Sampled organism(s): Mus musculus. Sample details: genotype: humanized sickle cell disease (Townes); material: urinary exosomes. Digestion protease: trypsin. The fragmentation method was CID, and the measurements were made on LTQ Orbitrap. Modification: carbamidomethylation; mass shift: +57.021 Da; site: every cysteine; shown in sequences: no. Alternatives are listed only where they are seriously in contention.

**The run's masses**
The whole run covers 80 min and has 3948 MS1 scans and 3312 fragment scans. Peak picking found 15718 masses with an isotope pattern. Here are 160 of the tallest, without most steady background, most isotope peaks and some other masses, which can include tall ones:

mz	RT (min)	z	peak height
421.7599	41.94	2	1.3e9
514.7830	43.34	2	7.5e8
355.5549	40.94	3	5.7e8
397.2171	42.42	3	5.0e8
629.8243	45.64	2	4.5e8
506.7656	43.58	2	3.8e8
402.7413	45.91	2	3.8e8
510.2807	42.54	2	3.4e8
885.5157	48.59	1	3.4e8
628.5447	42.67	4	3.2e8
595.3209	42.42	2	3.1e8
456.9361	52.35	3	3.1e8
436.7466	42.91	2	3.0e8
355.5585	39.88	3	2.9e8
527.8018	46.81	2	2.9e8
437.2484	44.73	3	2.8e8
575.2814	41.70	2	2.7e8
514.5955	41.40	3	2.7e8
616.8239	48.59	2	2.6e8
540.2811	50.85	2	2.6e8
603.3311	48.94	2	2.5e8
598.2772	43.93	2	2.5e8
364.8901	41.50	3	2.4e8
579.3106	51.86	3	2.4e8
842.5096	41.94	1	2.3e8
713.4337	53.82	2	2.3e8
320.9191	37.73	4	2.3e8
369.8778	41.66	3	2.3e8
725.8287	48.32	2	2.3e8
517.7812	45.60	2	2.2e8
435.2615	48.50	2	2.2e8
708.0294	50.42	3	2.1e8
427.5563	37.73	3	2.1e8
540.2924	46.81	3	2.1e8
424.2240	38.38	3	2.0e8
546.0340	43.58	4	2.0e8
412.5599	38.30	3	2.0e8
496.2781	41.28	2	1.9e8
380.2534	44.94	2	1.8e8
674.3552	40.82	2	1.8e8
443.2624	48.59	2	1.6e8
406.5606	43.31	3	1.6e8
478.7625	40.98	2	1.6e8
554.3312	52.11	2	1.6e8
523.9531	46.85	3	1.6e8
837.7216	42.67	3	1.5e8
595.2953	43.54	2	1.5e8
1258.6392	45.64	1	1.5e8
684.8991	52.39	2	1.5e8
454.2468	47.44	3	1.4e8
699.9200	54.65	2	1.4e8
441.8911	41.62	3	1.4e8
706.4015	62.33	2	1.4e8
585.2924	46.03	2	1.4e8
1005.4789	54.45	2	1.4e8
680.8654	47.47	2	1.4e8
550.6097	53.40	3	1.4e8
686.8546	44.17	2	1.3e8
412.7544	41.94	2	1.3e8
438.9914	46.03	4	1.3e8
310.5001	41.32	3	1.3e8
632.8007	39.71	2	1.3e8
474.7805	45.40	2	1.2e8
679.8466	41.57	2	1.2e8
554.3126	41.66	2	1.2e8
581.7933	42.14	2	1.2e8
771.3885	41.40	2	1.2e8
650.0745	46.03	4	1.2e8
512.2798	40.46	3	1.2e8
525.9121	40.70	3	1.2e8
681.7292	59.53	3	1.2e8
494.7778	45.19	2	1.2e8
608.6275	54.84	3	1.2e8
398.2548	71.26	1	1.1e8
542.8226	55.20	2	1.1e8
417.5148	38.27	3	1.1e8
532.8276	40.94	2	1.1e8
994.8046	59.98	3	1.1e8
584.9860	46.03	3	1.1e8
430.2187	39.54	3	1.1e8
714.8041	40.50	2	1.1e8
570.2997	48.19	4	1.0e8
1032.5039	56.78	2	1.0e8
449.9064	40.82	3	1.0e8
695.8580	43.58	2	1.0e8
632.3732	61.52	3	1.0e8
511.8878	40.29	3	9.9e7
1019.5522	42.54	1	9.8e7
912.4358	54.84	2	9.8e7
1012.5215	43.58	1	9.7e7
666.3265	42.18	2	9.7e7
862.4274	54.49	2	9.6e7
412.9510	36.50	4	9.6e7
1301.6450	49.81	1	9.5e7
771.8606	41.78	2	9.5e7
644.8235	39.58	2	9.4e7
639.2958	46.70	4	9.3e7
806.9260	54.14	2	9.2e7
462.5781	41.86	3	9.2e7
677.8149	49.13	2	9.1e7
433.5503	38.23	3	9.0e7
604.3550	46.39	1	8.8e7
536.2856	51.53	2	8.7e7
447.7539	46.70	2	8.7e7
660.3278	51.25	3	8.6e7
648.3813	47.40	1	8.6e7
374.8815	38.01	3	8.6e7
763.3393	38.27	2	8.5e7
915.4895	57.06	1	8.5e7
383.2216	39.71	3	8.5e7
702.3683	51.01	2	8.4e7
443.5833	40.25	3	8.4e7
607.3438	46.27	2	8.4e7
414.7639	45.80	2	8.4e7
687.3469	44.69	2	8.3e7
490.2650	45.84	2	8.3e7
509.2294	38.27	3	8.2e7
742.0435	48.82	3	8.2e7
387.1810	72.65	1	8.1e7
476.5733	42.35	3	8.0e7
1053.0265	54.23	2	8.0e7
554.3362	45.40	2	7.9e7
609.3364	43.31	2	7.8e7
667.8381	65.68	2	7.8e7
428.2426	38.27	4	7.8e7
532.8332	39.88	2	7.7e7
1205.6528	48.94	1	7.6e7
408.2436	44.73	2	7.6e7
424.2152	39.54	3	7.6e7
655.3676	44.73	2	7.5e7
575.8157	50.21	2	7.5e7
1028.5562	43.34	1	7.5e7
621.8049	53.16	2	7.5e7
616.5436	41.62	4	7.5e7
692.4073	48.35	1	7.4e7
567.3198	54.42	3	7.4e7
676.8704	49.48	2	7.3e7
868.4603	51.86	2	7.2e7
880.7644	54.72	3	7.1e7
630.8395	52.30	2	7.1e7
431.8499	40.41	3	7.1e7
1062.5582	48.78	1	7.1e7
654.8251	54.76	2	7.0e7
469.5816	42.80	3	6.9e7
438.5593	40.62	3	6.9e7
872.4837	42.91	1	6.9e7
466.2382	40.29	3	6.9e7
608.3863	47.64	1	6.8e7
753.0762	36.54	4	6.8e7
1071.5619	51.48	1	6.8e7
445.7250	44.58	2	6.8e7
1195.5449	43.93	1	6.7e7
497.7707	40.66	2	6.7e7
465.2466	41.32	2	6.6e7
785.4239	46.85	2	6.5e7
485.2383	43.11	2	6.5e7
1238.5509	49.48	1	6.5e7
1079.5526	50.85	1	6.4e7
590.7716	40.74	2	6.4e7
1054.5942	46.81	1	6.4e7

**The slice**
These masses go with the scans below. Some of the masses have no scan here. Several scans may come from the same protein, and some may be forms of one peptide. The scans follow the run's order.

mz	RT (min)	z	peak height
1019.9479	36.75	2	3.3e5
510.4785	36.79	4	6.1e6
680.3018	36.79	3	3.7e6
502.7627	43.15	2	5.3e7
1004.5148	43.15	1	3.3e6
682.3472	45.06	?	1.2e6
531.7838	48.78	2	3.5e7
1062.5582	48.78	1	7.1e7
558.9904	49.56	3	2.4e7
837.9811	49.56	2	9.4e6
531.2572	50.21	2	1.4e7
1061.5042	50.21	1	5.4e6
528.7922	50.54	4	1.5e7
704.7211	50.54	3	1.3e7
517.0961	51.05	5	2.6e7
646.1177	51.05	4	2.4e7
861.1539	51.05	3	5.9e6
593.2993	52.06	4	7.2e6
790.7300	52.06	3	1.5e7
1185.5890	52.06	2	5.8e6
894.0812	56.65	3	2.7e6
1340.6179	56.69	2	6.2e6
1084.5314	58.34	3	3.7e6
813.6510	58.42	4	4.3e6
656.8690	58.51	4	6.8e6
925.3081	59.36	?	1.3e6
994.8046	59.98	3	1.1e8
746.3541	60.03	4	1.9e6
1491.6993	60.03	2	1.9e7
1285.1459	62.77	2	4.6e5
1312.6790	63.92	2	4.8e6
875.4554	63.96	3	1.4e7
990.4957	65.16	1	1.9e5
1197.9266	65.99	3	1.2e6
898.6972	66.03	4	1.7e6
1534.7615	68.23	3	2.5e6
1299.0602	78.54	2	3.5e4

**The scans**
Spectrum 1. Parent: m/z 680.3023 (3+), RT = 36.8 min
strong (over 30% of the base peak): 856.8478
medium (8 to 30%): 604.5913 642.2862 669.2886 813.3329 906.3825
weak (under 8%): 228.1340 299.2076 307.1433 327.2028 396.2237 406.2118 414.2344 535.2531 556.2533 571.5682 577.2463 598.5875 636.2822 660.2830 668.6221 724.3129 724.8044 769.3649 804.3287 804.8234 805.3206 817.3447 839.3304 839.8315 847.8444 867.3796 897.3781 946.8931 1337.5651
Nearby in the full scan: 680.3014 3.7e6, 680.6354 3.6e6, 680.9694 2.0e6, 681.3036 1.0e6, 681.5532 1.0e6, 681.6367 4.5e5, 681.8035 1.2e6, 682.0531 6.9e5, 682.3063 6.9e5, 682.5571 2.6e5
Assignments:
228.1340,b3
299.2076,a4
307.1433,y2
327.2028,b4
396.2237,b5-18
406.2118,y3
414.2344,b5
535.2531,y4
556.2533,b6-18
577.2463,y9^2
604.5913,y15^3
642.2862,y16^3
660.2830,y11-18^2
669.2886,y11^2
724.3129,y12-18^2
724.8044,y12-17^2
769.3649,y6
804.3287,y13-18^2
804.8234,y13-17^2
805.3206,y13-17^2 M+1
813.3329,y13^2
817.3447,b15^2
847.8444,y14-18^2
856.8478,y14^2
897.3781,y15-18^2
906.3825,y15^2
946.8931,b17^2
1337.5651,y11
Potential peptides:
1. GGLVSCQPSHCSPHEVCK: confident

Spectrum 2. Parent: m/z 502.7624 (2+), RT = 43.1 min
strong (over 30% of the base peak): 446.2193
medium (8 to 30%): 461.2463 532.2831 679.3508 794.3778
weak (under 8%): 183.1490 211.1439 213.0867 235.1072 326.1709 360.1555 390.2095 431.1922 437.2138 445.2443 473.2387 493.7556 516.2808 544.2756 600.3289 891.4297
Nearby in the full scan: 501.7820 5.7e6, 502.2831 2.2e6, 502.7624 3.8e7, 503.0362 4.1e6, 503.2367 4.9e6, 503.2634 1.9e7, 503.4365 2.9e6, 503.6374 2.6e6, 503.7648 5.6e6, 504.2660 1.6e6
Assignments:
183.1490,a2
211.1439,b2
213.0867,PD internal
326.1709,b3
360.1555,PDF internal
390.2095,y3
431.1922,PDFA internal
437.2138,y8-18^2
445.2443,a4
446.2193,y8^2
461.2463,y4
473.2387,b4
493.7556,precursor-18^2
516.2808,a5
532.2831,y5
544.2756,b5
679.3508,y6
794.3778,y7
891.4297,y8
Potential peptides:
1. IPDFAANTR: confident

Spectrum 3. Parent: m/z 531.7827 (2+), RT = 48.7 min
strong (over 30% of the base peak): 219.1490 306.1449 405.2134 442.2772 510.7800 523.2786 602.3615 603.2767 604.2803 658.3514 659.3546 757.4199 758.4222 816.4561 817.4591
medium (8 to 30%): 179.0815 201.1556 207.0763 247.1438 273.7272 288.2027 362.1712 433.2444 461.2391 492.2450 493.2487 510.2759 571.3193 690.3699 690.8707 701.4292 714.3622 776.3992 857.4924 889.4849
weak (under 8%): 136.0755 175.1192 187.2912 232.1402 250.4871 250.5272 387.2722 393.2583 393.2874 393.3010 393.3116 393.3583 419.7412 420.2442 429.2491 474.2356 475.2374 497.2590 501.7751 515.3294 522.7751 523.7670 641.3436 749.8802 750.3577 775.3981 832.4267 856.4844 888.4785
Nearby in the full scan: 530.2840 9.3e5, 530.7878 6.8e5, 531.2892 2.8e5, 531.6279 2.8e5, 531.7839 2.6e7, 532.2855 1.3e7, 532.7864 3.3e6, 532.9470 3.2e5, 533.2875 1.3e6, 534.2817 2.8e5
Assignments:
136.0755,immonium Y
175.1192,y1
179.0815,a1
207.0763,b1
232.1402,y2
306.1449,b2
405.2134,b3
419.7412,y8-18^2
442.2772,y4
474.2356,b4-18
492.2450,b4
522.7751,precursor-18^2
571.3193,y5
603.2767,b5-18
658.3514,y6
757.4199,y7
856.4844,y8
Potential peptides:
1. [+43.0058]-YVVSEPLGR: fairly confident

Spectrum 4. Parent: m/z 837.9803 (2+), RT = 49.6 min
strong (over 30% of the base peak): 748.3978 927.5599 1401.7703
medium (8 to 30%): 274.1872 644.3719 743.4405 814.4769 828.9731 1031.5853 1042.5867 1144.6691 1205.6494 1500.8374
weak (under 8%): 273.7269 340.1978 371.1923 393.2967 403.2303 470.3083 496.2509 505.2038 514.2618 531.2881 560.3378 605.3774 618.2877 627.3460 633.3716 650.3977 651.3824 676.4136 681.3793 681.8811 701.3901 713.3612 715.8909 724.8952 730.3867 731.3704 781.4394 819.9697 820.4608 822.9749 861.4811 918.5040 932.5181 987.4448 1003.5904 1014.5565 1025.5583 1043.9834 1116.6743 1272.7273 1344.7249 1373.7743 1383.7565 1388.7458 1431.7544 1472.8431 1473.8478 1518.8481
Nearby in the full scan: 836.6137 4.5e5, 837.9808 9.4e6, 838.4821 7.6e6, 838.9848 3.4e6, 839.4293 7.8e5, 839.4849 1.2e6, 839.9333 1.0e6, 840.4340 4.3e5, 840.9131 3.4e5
Assignments:
274.1872,y2
371.1923,IQE internal
403.2303,y3
470.3083,b4
514.2618,y4-17
531.2881,y4
605.3774,a5
627.3460,y5-17
633.3716,b5
644.3719,y5
681.3793,y11^2
681.8811,y11^2 M+1
701.3901,b12^2
715.8909,y12-18^2
724.8952,y12^2
730.3867,b6-18
731.3704,b6-17
743.4405,y6
748.3978,b6
781.4394,y13^2
814.4769,y7
828.9731,precursor-18^2
861.4811,b7
927.5599,y8
932.5181,b8
1003.5904,a9
1014.5565,b9-17
1025.5583,y9-17
1031.5853,b9
1042.5867,y9
1116.6743,a10
1144.6691,b10
1205.6494,y10
1272.7273,b11
1344.7249,y11-17
1373.7743,a12
1383.7565,b12-18
1401.7703,b12
1431.7544,y12-17
1472.8431,a13
1473.8478,a13 M+1
1500.8374,b13
Potential peptides:
1. ILSRYDIAVIQEVR: confident

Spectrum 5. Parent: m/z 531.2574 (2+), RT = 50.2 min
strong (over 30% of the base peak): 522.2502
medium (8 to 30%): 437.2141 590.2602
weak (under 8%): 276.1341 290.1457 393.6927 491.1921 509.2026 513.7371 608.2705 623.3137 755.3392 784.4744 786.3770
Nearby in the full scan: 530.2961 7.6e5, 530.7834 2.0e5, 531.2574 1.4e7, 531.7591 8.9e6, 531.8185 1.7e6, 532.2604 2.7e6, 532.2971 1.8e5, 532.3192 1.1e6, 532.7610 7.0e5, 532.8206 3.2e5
Assignments:
276.1341,b2
290.1457,y2
393.6927,y6^2
437.2141,y3
509.2026,b4-17
522.2502,precursor-18^2
608.2705,b5-17
623.3137,y5
755.3392,b6-17
786.3770,y6
Potential peptides:
1. QFYSVFDR: confident

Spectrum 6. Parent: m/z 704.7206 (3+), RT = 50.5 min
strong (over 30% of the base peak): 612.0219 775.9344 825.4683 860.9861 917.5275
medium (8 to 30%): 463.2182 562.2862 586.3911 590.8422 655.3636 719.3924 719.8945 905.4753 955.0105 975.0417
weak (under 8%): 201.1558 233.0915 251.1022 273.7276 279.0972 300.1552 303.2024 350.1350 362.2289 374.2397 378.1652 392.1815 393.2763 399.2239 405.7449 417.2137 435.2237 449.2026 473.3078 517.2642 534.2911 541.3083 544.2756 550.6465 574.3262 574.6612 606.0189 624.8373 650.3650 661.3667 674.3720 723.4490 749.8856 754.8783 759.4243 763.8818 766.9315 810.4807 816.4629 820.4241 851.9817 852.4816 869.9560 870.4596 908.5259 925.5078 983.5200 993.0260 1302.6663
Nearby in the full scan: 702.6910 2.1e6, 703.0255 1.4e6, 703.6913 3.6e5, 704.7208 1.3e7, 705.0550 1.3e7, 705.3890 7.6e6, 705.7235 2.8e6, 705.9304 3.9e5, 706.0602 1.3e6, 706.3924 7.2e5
Assignments:
251.1022,a2
279.0972,b2
300.1552,DIA internal
303.2024,y3
362.2289,y7^2
374.2397,y4
392.1815,b3
399.2239,DIAV internal
405.7449,y8^2
435.2237,a4
463.2182,b4
473.3078,y5
534.2911,a5
541.3083,y10^2
544.2756,b5-18
562.2862,b5
574.3262,y16^3
574.6612,y16^3 M+1
586.3911,y6
590.8422,y11^2
612.0219,y17^3
650.3650,y18^3
655.3636,y12^2
719.3924,y13^2
719.8945,y13^2 M+1
723.4490,y7
754.8783,b13-18^2
763.8818,b13^2
766.9315,y14-18^2
775.9344,y14^2
810.4807,y8
816.4629,y15-18^2
820.4241,b14^2
825.4683,y15^2
851.9817,y16-18^2
852.4816,y16-17^2
860.9861,y16^2
869.9560,b15^2
870.4596,b15^2 M+1
905.4753,b16^2
908.5259,y17-18^2
917.5275,y17^2
925.5078,y9
955.0105,b17^2
975.0417,y18^2
983.5200,b18^2
1302.6663,b11
Potential peptides:
1. YDIAVIQEVRDSHLVAVGK: confident

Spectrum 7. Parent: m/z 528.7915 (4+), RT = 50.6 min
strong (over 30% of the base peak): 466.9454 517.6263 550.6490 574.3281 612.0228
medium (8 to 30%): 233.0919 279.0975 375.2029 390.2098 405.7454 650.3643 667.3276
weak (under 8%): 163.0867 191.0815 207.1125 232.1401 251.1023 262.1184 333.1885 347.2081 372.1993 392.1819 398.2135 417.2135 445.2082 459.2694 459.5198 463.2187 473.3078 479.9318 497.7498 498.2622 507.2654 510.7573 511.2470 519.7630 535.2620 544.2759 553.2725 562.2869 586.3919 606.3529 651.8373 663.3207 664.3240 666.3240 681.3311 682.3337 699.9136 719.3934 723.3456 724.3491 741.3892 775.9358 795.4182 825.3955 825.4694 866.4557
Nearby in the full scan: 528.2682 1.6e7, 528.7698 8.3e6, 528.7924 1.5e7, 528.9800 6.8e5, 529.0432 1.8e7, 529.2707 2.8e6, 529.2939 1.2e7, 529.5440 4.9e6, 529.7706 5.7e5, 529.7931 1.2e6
The same neutral mass as scan 6, in a different charge state and at about the same time. Shared peaks include that scan's y6, y8^2, y13^2, y14^2, y15^2, y16^3, y17^3 and y18^3.
Assignments:
251.1023,a2
279.0975,b2
392.1819,b3
405.7454,y8^2
445.2082,b4-18
459.2694,y17^4
459.5198,y17^4 M+1
463.2187,b4
473.3078,y5
479.9318,y13^3
517.6263,y14^3
544.2759,b5-18
550.6490,y15^3
562.2869,b5
574.3281,y16^3
586.3919,y6
612.0228,y17^3
650.3643,y18^3
651.8373,b11^2
719.3934,y13^2
775.9358,y14^2
825.4694,y15^2
Potential peptides:
1. YDIAVIQEVRDSHLVAVGK: confident

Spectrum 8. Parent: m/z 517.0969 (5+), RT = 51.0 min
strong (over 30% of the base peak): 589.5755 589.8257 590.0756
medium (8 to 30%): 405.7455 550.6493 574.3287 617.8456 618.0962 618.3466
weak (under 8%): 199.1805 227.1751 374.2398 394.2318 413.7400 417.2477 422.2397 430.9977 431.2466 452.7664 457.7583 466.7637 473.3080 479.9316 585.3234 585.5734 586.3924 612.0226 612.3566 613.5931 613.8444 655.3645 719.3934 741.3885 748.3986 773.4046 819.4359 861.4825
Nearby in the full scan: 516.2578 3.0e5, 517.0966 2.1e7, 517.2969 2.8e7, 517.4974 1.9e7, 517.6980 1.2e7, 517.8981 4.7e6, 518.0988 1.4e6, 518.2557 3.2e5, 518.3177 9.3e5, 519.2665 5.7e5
Compared with scan 6, this peptide measures about 469.31 Da heavier. Shared peaks include scan 6's y4, y5, y6, y8^2, y12^2, y13^2, y16^3 and y17^3. Moved by the same mass: that scan's b2 to 748.3986 (b6 here), b3 to 861.4825 (b7 here).
Assignments:
199.1805,a2
227.1751,b2
374.2398,y4
394.2318,y11^3
405.7455,y8^2
422.2397,b7-18^2
431.2466,b7^2
457.7583,b8-18^2
466.7637,b8^2
473.3080,y5
479.9316,y13^3
550.6493,y15^3
574.3287,y16^3
586.3924,y6
612.0226,y17^3
612.3566,y17^3 M+1
655.3645,y12^2
719.3934,y13^2
748.3986,b6
861.4825,b7
Potential peptides:
1. ILSRYDIAVIQEVRDSHLVAVGK: confident

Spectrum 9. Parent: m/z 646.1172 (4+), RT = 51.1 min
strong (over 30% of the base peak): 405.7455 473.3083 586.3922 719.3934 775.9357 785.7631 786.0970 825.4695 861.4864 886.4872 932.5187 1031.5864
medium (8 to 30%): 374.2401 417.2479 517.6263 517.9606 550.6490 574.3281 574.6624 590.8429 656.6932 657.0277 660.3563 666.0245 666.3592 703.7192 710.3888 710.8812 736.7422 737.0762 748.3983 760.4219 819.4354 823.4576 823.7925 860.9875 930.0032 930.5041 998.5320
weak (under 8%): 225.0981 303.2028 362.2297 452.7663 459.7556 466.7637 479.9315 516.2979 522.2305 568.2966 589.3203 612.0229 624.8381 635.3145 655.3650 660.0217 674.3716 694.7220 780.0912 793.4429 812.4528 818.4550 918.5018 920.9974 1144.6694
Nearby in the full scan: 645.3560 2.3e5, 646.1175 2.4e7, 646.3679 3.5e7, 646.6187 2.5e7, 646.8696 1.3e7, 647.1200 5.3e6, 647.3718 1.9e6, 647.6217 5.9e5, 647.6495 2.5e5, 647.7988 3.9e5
The same neutral mass as scan 8, in a different charge state and at about the same time. Recurring here: scan 8's y6, y8^2, y12^2, y13^2, y13^3, y15^3, y16^3 and y17^3.
Assignments:
225.0981,SH internal
303.2028,y3
362.2297,y7^2
374.2401,y4
405.7455,y8^2
466.7637,b8^2
473.3083,y5
479.9315,y13^3
516.2979,b9^2
517.6263,y14^3
517.9606,y14^3 M+1
522.2305,SRYD internal
550.6490,y15^3
574.3281,y16^3
574.6624,y16^3 M+1
586.3922,y6
590.8429,y11^2
612.0229,y17^3
655.3650,y12^2
666.0245,b17^3
666.3592,b17^3 M+1
703.7192,b18^3
710.3888,y13-18^2
710.8812,y13-17^2
719.3934,y13^2
736.7422,b19^3
737.0762,b19^3 M+1
748.3983,b6
760.4219,b20^3
775.9357,y14^2
785.7631,y21^3
786.0970,y21^3 M+1
793.4429,b21^3
812.4528,b22^3
823.4576,y22^3
823.7925,y22^3 M+1
825.4695,y15^2
860.9875,y16^2
861.4864,b7
886.4872,b15^2
920.9974,b16-18^2
930.0032,b16^2
930.5041,b16^2 M+1
932.5187,b8
998.5320,b17^2
1031.5864,b9
1144.6694,b10
Potential peptides:
1. ILSRYDIAVIQEVRDSHLVAVGK: confident

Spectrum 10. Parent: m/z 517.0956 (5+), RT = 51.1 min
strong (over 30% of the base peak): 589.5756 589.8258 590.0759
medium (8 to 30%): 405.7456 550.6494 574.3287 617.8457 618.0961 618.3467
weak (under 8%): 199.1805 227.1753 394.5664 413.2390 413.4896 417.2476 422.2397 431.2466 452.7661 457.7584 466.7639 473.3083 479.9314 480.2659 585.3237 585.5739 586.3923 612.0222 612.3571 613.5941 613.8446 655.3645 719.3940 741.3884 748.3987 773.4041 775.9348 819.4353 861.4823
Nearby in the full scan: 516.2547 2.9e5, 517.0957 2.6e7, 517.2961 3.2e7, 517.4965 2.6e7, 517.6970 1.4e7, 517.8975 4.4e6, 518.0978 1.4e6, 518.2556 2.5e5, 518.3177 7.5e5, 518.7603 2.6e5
The same neutral mass as scan 9, at another charge and at about the same time. Shared peaks include that scan's y8^2, y12^2, y13^2, y13^3, y14^2, y15^3, y16^3 and y17^3.
Assignments:
199.1805,a2
227.1753,b2
405.7456,y8^2
422.2397,b7-18^2
431.2466,b7^2
457.7584,b8-18^2
466.7639,b8^2
473.3083,y5
479.9314,y13^3
480.2659,y13^3 M+1
550.6494,y15^3
574.3287,y16^3
586.3923,y6
612.0222,y17^3
612.3571,y17^3 M+1
655.3645,y12^2
719.3940,y13^2
748.3987,b6
775.9348,y14^2
861.4823,b7
Potential peptides:
1. ILSRYDIAVIQEVRDSHLVAVGK: fairly confident

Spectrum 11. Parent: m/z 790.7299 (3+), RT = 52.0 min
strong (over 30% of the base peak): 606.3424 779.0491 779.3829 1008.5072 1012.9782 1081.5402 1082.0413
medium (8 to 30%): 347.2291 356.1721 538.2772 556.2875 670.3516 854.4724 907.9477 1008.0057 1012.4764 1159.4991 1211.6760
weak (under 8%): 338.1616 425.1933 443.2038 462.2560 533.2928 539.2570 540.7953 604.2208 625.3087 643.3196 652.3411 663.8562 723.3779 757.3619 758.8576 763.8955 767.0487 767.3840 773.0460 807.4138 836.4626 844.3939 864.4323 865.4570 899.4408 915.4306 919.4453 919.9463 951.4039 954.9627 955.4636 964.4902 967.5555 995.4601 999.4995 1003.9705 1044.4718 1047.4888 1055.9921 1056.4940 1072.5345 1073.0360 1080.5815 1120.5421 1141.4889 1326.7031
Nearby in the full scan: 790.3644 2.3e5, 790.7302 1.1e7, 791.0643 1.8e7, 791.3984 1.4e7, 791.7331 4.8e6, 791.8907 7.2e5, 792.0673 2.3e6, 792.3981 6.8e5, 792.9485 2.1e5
Assignments:
338.1616,b3-18
347.2291,y3
356.1721,b3
425.1933,b4-18
443.2038,b4
462.2560,y4
533.2928,y5
538.2772,b5-18
556.2875,b5
606.3424,y11^2
625.3087,b6-18
643.3196,b6
652.3411,y6-18
663.8562,y12^2
670.3516,y6
757.3619,b7
758.8576,b14^2
763.8955,y14^2
767.0487,y21^3
767.3840,y21^3 M+1
807.4138,y15^2
836.4626,y8-18
844.3939,b8
854.4724,y8
864.4323,y16^2
899.4408,y17-17^2
907.9477,y17^2
915.4306,b9
919.4453,b17^2
919.9463,b17^2 M+1
954.9627,b18^2
955.4636,b18^2 M+1
964.4902,y18^2
967.5555,y9
999.4995,y19-17^2
1003.9705,b19-17^2
1008.0057,y19^2
1008.5072,y19^2 M+1
1012.4764,b19^2
1012.9782,b19^2 M+1
1044.4718,b10
1047.4888,b20-17^2
1055.9921,b20^2
1056.4940,b20^2 M+1
1072.5345,y20-18^2
1073.0360,y20-17^2
1081.5402,y20^2
1082.0413,y20^2 M+1
1141.4889,b11-18
1159.4991,b11
1211.6760,y11
1326.7031,y12
Potential peptides:
1. AHFSISNSAEDPFIAIHADSKL: confident

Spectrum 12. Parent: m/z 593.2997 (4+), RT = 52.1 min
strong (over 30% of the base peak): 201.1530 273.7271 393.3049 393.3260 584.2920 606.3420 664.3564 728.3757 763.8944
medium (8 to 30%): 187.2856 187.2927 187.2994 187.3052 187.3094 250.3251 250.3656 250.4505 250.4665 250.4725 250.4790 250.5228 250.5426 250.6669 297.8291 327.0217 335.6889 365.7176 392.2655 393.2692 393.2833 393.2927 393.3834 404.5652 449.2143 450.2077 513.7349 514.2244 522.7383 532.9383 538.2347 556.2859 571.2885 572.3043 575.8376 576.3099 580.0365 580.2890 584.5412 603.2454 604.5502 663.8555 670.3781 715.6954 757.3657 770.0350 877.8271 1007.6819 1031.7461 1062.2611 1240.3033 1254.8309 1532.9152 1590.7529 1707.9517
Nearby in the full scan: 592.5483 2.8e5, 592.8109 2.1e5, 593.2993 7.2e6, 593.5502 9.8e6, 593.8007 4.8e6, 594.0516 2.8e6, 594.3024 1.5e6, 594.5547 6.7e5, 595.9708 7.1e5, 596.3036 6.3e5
The same neutral mass as scan 11, in a different charge state and at about the same time. Shared peaks include that scan's b5, b7, y11^2, y12^2 and y14^2.
Assignments:
404.5652,y11^3
449.2143,b9-18^2
513.7349,b10-18^2
514.2244,b10-17^2
522.7383,b10^2
556.2859,b5
606.3420,y11^2
663.8555,y12^2
728.3757,y13^2
757.3657,b7
763.8944,y14^2
Potential peptides:
1. AHFSISNSAEDPFIAIHADSKL: fairly confident

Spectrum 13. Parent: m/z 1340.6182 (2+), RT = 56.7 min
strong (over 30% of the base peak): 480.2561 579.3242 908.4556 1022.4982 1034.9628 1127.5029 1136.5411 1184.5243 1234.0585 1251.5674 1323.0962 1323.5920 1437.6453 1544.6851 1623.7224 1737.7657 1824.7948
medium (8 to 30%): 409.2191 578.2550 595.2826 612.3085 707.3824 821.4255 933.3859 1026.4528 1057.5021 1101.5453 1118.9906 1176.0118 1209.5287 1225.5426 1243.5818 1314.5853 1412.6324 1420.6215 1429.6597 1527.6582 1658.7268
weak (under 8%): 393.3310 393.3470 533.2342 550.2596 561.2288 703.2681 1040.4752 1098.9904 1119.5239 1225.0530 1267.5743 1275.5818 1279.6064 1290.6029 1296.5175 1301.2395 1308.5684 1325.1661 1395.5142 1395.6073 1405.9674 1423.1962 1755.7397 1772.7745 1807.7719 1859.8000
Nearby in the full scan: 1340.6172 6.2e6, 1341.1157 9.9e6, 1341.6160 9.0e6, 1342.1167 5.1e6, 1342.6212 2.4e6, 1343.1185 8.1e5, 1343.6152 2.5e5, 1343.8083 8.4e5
Assignments:
409.2191,y3
480.2561,y4
579.3242,y5
595.2826,b6-17
612.3085,b6
707.3824,y6
821.4255,y7
908.4556,y8
1022.4982,y9
1026.4528,y17-17^2
1034.9628,y17^2
1040.4752,b10-17
1057.5021,b10
1098.9904,y18^2
1118.9906,y19-17^2
1119.5239,y10-17
1127.5029,y19^2
1136.5411,y10
1176.0118,y20-17^2
1184.5243,y20^2
1225.0530,y21-18^2
1225.5426,y21-17^2
1234.0585,y21^2
1243.5818,b11
1251.5674,y11
1412.6324,b12-17
1420.6215,y12-17
1429.6597,b12
1437.6453,y12
1527.6582,b13-17
1544.6851,b13
1623.7224,y13
1658.7268,b14
1737.7657,y14
1755.7397,b15-17
1772.7745,b15
1807.7719,y15-17
1824.7948,y15
1859.8000,b16
Potential peptides:
1. NVVNGQPFSNWWDNNSNQVAFSR: confident

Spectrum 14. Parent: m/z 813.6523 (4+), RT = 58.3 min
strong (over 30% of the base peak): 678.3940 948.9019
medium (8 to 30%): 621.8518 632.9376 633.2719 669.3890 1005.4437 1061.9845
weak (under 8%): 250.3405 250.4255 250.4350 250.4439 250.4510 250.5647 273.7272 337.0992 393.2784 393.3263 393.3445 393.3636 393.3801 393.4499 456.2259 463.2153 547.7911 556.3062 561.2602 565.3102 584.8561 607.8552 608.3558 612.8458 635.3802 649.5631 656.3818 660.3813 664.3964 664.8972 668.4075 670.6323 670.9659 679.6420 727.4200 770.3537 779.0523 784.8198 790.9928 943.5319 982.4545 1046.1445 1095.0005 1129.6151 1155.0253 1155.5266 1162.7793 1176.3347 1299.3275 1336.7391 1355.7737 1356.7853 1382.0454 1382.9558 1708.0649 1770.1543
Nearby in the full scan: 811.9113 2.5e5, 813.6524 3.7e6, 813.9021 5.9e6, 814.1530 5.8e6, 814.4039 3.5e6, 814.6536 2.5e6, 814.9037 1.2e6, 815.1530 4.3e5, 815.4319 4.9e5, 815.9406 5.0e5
Assignments:
556.3062,b9-18^2
565.3102,b9^2
612.8458,b10-18^2
621.8518,b10^2
632.9376,y17^3
633.2719,y17^3 M+1
668.4075,b6
669.3890,b11-18^2
670.6323,y18^3
670.9659,y18^3 M+1
678.3940,b11^2
770.3537,y20^3
943.5319,b8
948.9019,y17^2
1005.4437,y18^2
1061.9845,y19^2
1129.6151,b9
1155.0253,y20^2
1155.5266,y20^2 M+1
1355.7737,b11
1356.7853,b11 M+1
Potential peptides:
1. LRTSPIFQWLIPDSADTTVTSTHCAYDR: tentative

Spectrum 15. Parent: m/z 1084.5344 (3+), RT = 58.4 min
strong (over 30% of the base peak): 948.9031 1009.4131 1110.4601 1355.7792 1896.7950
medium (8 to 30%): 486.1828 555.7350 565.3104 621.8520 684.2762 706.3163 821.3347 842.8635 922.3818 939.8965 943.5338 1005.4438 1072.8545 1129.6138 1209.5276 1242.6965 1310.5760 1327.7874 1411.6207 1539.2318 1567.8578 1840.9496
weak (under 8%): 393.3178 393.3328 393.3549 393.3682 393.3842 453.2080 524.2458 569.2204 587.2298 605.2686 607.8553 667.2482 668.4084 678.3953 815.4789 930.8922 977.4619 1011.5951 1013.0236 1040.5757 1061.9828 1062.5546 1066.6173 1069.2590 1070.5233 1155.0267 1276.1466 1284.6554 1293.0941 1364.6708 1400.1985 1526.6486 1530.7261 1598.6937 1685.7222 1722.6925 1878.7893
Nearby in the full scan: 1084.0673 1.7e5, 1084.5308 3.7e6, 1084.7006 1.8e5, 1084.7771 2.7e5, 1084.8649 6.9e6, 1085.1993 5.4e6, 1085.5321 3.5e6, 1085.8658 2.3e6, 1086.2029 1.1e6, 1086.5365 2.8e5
Assignments:
453.2080,y3
486.1828,PDSAD internal
524.2458,y4
555.7350,y9^2
565.3104,b9^2
587.2298,PDSADT internal
605.2686,y10^2
621.8520,b10^2
667.2482,y5-17
668.4084,b6
678.3953,b11^2
684.2762,y5
706.3163,y12^2
815.4789,b7
821.3347,y6
842.8635,y15^2
922.3818,y7
939.8965,y17-18^2
943.5338,b8
948.9031,y17^2
1005.4438,y18^2
1009.4131,y8
1013.0236,b18-18^2
1061.9828,y19^2
1062.5546,b19-18^2
1110.4601,y9
1129.6138,b9
1155.0267,y20^2
1209.5276,y10
1242.6965,b10
1276.1466,b23-17^2
1284.6554,b23^2
1310.5760,y11
1327.7874,a11
1355.7792,b11
1364.6708,b24^2
1400.1985,b25^2
1411.6207,y12
1526.6486,y13
1530.7261,b27-17^2
1539.2318,b27^2
1567.8578,b13
1840.9496,b16
1878.7893,y17-18
1896.7950,y17
Potential peptides:
1. LRTSPIFQWLIPDSADTTVTSTHCAYDR: confident

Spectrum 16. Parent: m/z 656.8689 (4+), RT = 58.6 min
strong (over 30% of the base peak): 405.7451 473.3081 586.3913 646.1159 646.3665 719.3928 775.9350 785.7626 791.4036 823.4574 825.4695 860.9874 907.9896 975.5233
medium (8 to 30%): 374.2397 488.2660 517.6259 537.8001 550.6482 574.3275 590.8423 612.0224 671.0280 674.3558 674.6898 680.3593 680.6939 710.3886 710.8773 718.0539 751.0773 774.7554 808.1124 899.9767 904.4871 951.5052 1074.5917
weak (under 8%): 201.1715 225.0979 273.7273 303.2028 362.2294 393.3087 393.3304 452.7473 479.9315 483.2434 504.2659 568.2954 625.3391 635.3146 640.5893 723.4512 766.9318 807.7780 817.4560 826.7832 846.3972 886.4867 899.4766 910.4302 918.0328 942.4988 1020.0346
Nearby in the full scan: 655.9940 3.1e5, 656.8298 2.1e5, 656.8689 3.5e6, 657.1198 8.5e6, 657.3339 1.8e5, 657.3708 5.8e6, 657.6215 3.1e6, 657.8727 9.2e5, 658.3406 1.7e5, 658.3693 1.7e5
Compared with scan 8, the neutral mass is about 43.00 Da heavier. Shared peaks include that scan's y5, y6, y8^2, y13^2, y13^3, y15^3, y16^3 and y17^3. Shifted by that mass, divided by the ion's charge: that scan's b6 to 791.4036, b7 to 904.4871, b7^2 to 452.7473, b8^2 to 488.2660.
Assignments:
225.0979,SH internal
303.2028,y3
362.2294,y7^2
374.2397,y4
405.7451,y8^2
452.7473,b7^2
473.3081,y5
479.9315,y13^3
488.2660,b8^2
517.6259,y14^3
537.8001,b9^2
550.6482,y15^3
574.3275,y16^3
586.3913,y6
590.8423,y11^2
612.0224,y17^3
680.3593,b17^3
680.6939,b17^3 M+1
710.3886,y13-18^2
710.8773,y13-17^2
718.0539,b18^3
719.3928,y13^2
723.4512,y7
751.0773,b19^3
766.9318,y14-18^2
774.7554,b20^3
775.9350,y14^2
785.7626,y21^3
791.4036,b6
807.7780,b21^3
808.1124,b21^3 M+1
823.4574,y22^3
825.4695,y15^2
826.7832,b22^3
860.9874,y16^2
899.4766,b15-17^2
899.9767,b15-17^2 M+1
904.4871,b7
907.9896,b15^2
942.4988,b16-18^2
951.5052,b16^2
975.5233,b8
1020.0346,b17^2
1074.5917,b9
Potential peptides:
1. [+43.0058]-ILSRYDIAVIQEVRDSHLVAVGK: tentative

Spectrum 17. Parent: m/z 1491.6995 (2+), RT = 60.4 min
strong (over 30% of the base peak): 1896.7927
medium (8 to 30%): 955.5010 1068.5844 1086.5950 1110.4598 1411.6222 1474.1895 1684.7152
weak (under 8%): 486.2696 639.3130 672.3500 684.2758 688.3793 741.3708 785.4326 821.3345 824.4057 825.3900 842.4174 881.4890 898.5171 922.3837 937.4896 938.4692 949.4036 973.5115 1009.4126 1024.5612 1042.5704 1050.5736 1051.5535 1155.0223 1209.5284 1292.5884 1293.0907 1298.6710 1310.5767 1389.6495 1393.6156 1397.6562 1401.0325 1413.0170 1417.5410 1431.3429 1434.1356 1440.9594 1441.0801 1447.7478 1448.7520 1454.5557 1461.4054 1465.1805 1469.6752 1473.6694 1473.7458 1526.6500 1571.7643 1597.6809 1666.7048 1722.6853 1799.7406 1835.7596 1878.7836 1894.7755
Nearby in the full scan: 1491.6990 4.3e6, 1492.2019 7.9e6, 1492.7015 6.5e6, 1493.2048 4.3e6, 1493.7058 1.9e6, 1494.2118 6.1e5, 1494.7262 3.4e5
Compared with scan 15, the neutral mass is about 269.20 Da lighter. Recurring here: scan 15's y8, y9, y10, y11, y12, y13, y17 and y20^2. Moved by the same mass: that scan's b10 to 973.5115 (b8 here), b11 to 1086.5950 (b9 here), b13 to 1298.6710 (b11 here), b16 to 1571.7643 (b14 here).
Assignments:
486.2696,PIFQ internal
672.3500,PIFQW internal
684.2758,y5
785.4326,PIFQWL internal
821.3345,y6
842.4174,b7-18
922.3837,y7
955.5010,b8-18
973.5115,b8
1009.4126,y8
1068.5844,b9-18
1086.5950,b9
1110.4598,y9
1155.0223,y20^2
1209.5284,y10
1292.5884,y22^2
1293.0907,y22^2 M+1
1298.6710,b11
1310.5767,y11
1393.6156,y12-18
1397.6562,y24^2
1411.6222,y12
1526.6500,y13
1571.7643,b14
1597.6809,y14
1666.7048,y15-18
1684.7152,y15
1799.7406,y16
1878.7836,y17-18
1896.7927,y17
Potential peptides:
1. TSPIFQWLIPDSADTTVTSTHCAYDR: confident

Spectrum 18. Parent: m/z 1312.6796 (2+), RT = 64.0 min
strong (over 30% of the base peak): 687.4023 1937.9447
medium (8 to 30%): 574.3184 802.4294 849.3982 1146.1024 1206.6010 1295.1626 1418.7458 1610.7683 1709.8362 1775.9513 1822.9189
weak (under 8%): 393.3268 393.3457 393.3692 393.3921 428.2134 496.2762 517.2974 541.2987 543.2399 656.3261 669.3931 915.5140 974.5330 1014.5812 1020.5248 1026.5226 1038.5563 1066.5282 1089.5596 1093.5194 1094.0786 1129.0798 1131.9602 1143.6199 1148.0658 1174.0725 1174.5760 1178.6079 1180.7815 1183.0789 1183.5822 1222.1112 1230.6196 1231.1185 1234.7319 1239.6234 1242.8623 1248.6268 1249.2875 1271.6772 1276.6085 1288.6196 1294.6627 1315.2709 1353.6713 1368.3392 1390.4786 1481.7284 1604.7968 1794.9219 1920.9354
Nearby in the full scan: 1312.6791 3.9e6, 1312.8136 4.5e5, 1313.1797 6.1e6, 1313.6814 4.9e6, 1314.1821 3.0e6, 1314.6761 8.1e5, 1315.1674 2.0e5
Assignments:
517.2974,y5
574.3184,y6
669.3931,y7-18
687.4023,y7
802.4294,y8
849.3982,b7
915.5140,y9
1014.5812,y10
1038.5563,y19^2
1093.5194,b9
1094.0786,y20-17^2
1143.6199,y11
1146.1024,y21^2
1174.0725,b21-18^2
1174.5760,b21-17^2
1178.6079,a10
1183.0789,b21^2
1183.5822,b21^2 M+1
1206.6010,b10
1230.6196,b22-18^2
1231.1185,b22-17^2
1239.6234,b22^2
1271.6772,y12
1353.6713,b11
1418.7458,y13
1481.7284,b12
1610.7683,b13
1709.8362,b14
1775.9513,y16
1794.9219,a15
1822.9189,b15
1920.9354,b16-17
1937.9447,b16
Potential peptides:
1. WFSQGSRPFIFQEVIDLGGEAIK: confident

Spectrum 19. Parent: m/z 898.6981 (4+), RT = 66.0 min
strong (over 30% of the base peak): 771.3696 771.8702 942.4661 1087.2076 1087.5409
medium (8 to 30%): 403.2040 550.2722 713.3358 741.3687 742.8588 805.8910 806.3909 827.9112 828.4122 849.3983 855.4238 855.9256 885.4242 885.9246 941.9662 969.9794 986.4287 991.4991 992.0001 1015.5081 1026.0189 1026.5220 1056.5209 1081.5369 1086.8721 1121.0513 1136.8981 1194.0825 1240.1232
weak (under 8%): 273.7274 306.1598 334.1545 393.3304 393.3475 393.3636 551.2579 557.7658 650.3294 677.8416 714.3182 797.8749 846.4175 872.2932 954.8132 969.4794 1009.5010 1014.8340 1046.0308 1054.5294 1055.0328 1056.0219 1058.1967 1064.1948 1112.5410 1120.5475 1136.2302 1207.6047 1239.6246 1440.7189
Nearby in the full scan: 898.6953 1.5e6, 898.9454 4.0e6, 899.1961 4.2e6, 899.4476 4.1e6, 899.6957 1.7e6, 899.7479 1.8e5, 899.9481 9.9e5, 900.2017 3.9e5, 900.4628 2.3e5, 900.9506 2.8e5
Assignments:
306.1598,a2
334.1545,b2
403.2040,y4
550.2722,y5
557.7658,y10^2
713.3358,y6
741.3687,b12^2
742.8588,y14^2
771.3696,y15^2
771.8702,y15^2 M+1
805.8910,b13^2
806.3909,b13^2 M+1
827.9112,y16^2
828.4122,y16^2 M+1
846.4175,b14-18^2
849.3983,b7
855.4238,b14^2
855.9256,b14^2 M+1
885.4242,y17^2
885.9246,y17^2 M+1
941.9662,y18^2
942.4661,y18^2 M+1
969.4794,b16^2
986.4287,y9
991.4991,y19^2
992.0001,y19^2 M+1
1014.8340,b27^3
1026.0189,b17^2
1026.5220,b17^2 M+1
1054.5294,b18^2
1055.0328,b18^2 M+1
1056.0219,y20^2
1086.8721,y30^3
1087.2076,y30^3 M+1
1087.5409,y30^3 M+2
1239.6246,b22^2
Potential peptides:
1. WFSQGSRPFIFQEVIDLGGEAIKGSEYFGNGR: fairly confident

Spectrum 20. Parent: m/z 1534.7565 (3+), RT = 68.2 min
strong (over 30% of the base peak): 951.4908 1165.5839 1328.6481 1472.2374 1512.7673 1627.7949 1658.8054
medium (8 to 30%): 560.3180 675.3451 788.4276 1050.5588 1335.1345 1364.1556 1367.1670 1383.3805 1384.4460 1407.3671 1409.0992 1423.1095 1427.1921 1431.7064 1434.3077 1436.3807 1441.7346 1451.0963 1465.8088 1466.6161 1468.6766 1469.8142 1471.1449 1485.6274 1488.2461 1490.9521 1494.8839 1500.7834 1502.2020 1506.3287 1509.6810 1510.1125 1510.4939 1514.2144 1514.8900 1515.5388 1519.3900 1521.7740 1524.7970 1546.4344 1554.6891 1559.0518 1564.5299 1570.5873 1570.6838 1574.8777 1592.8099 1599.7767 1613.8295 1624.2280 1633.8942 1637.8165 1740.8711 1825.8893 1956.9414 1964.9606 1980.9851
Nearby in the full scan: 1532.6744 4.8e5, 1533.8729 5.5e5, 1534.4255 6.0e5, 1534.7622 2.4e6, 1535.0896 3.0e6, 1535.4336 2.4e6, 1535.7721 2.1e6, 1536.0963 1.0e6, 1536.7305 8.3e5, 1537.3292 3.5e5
Assignments:
560.3180,y4
675.3451,y5
788.4276,y6
951.4908,y7
1050.5588,y8
1165.5839,y9
1328.6481,y10
1367.1670,b25^2
1441.7346,y11
1472.2374,y26^2
1488.2461,b27^2
1512.7673,y12
1521.7740,y27^2
1613.8295,y29^2
1627.7949,y13
1637.8165,b30^2
1740.8711,y14
1956.9414,y16
1980.9851,y35^2
Potential peptides:
1. FFSPYTEVQ[+0.9840]EFAIVPLHAAPTEAVSEIDALYDVYLDVWQK: leaning
2. FFSPYTEVQEFAIVPLHAAPTEAVSEIDALYDVYLDVWQK at M+1: doubtful

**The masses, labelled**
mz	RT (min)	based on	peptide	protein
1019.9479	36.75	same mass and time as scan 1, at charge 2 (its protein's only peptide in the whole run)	GGLVSCQPSHCSPHEVCK	a variant or close relative of Fcgbp (rests on one peptide)
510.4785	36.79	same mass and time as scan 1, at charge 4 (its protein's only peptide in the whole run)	GGLVSCQPSHCSPHEVCK	a variant or close relative of Fcgbp (rests on one peptide)
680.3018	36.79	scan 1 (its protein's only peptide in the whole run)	GGLVSCQPSHCSPHEVCK	a variant or close relative of Fcgbp (rests on one peptide)
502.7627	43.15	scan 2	IPDFAANTR	Lacrein (Q66VB7)
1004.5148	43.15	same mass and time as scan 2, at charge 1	IPDFAANTR	Lacrein (Q66VB7)
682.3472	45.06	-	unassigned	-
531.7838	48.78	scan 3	[+43.0058]-YVVSEPLGR	Dnase1
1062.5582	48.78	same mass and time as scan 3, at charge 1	[+43.0058]-YVVSEPLGR	Dnase1
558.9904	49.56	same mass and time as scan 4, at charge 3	ILSRYDIAVIQEVR	Dnase1
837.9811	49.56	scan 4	ILSRYDIAVIQEVR	Dnase1
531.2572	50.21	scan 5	QFYSVFDR	Ctse
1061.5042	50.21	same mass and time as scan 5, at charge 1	QFYSVFDR	Ctse
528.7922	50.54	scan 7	YDIAVIQEVRDSHLVAVGK	Dnase1
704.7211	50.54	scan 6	YDIAVIQEVRDSHLVAVGK	Dnase1
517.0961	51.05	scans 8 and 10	ILSRYDIAVIQEVRDSHLVAVGK	Dnase1
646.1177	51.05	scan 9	ILSRYDIAVIQEVRDSHLVAVGK	Dnase1
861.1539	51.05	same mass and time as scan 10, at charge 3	ILSRYDIAVIQEVRDSHLVAVGK	Dnase1
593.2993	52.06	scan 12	AHFSISNSAEDPFIAIHADSKL	Amy2a5
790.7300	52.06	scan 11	AHFSISNSAEDPFIAIHADSKL	Amy2a5
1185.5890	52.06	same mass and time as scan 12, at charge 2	AHFSISNSAEDPFIAIHADSKL	Amy2a5
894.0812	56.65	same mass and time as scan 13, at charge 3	NVVNGQPFSNWWDNNSNQVAFSR	Amy2a5
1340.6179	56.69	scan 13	NVVNGQPFSNWWDNNSNQVAFSR	Amy2a5
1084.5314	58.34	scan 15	LRTSPIFQWLIPDSADTTVTSTHCAYDR	Dnase1
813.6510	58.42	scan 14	LRTSPIFQWLIPDSADTTVTSTHCAYDR (uncertain)	Dnase1, if the peptide is right
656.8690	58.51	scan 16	[+43.0058]-ILSRYDIAVIQEVRDSHLVAVGK (uncertain)	Dnase1, if the peptide is right
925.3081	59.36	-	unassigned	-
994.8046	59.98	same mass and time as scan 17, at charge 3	TSPIFQWLIPDSADTTVTSTHCAYDR	Dnase1
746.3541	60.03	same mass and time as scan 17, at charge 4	TSPIFQWLIPDSADTTVTSTHCAYDR	Dnase1
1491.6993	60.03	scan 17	TSPIFQWLIPDSADTTVTSTHCAYDR	Dnase1
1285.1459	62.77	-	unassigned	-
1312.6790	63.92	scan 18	WFSQGSRPFIFQEVIDLGGEAIK	Amy2a5
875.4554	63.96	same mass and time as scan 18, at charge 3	WFSQGSRPFIFQEVIDLGGEAIK	Amy2a5
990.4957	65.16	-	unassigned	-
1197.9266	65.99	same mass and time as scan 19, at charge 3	WFSQGSRPFIFQEVIDLGGEAIKGSEYFGNGR	Amy2a5
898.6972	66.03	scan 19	WFSQGSRPFIFQEVIDLGGEAIKGSEYFGNGR	Amy2a5
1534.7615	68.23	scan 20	FFSPYTEVQ[+0.9840]EFAIVPLHAAPTEAVSEIDALYDVYLDVWQK (uncertain)	Dnase1, if the peptide is right
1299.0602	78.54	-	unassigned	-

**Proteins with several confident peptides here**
- Scans 3, 4, 6, 7, 8, 9, 10, 15 and 17: 6 peptides of Deoxyribonuclease-1 (Dnase1, P49183). These scans cover residues 50-72, 87-95 and 208-235 of its 284 residues. Scans 14, 16 and 20 may belong here too.
- Scans 11, 12, 13, 18 and 19: 4 peptides of Pancreatic alpha-amylase 2a5 (Amy2a5, P00688). These scans cover residues 233-264, 411-433 and 487-508 of its 508 residues.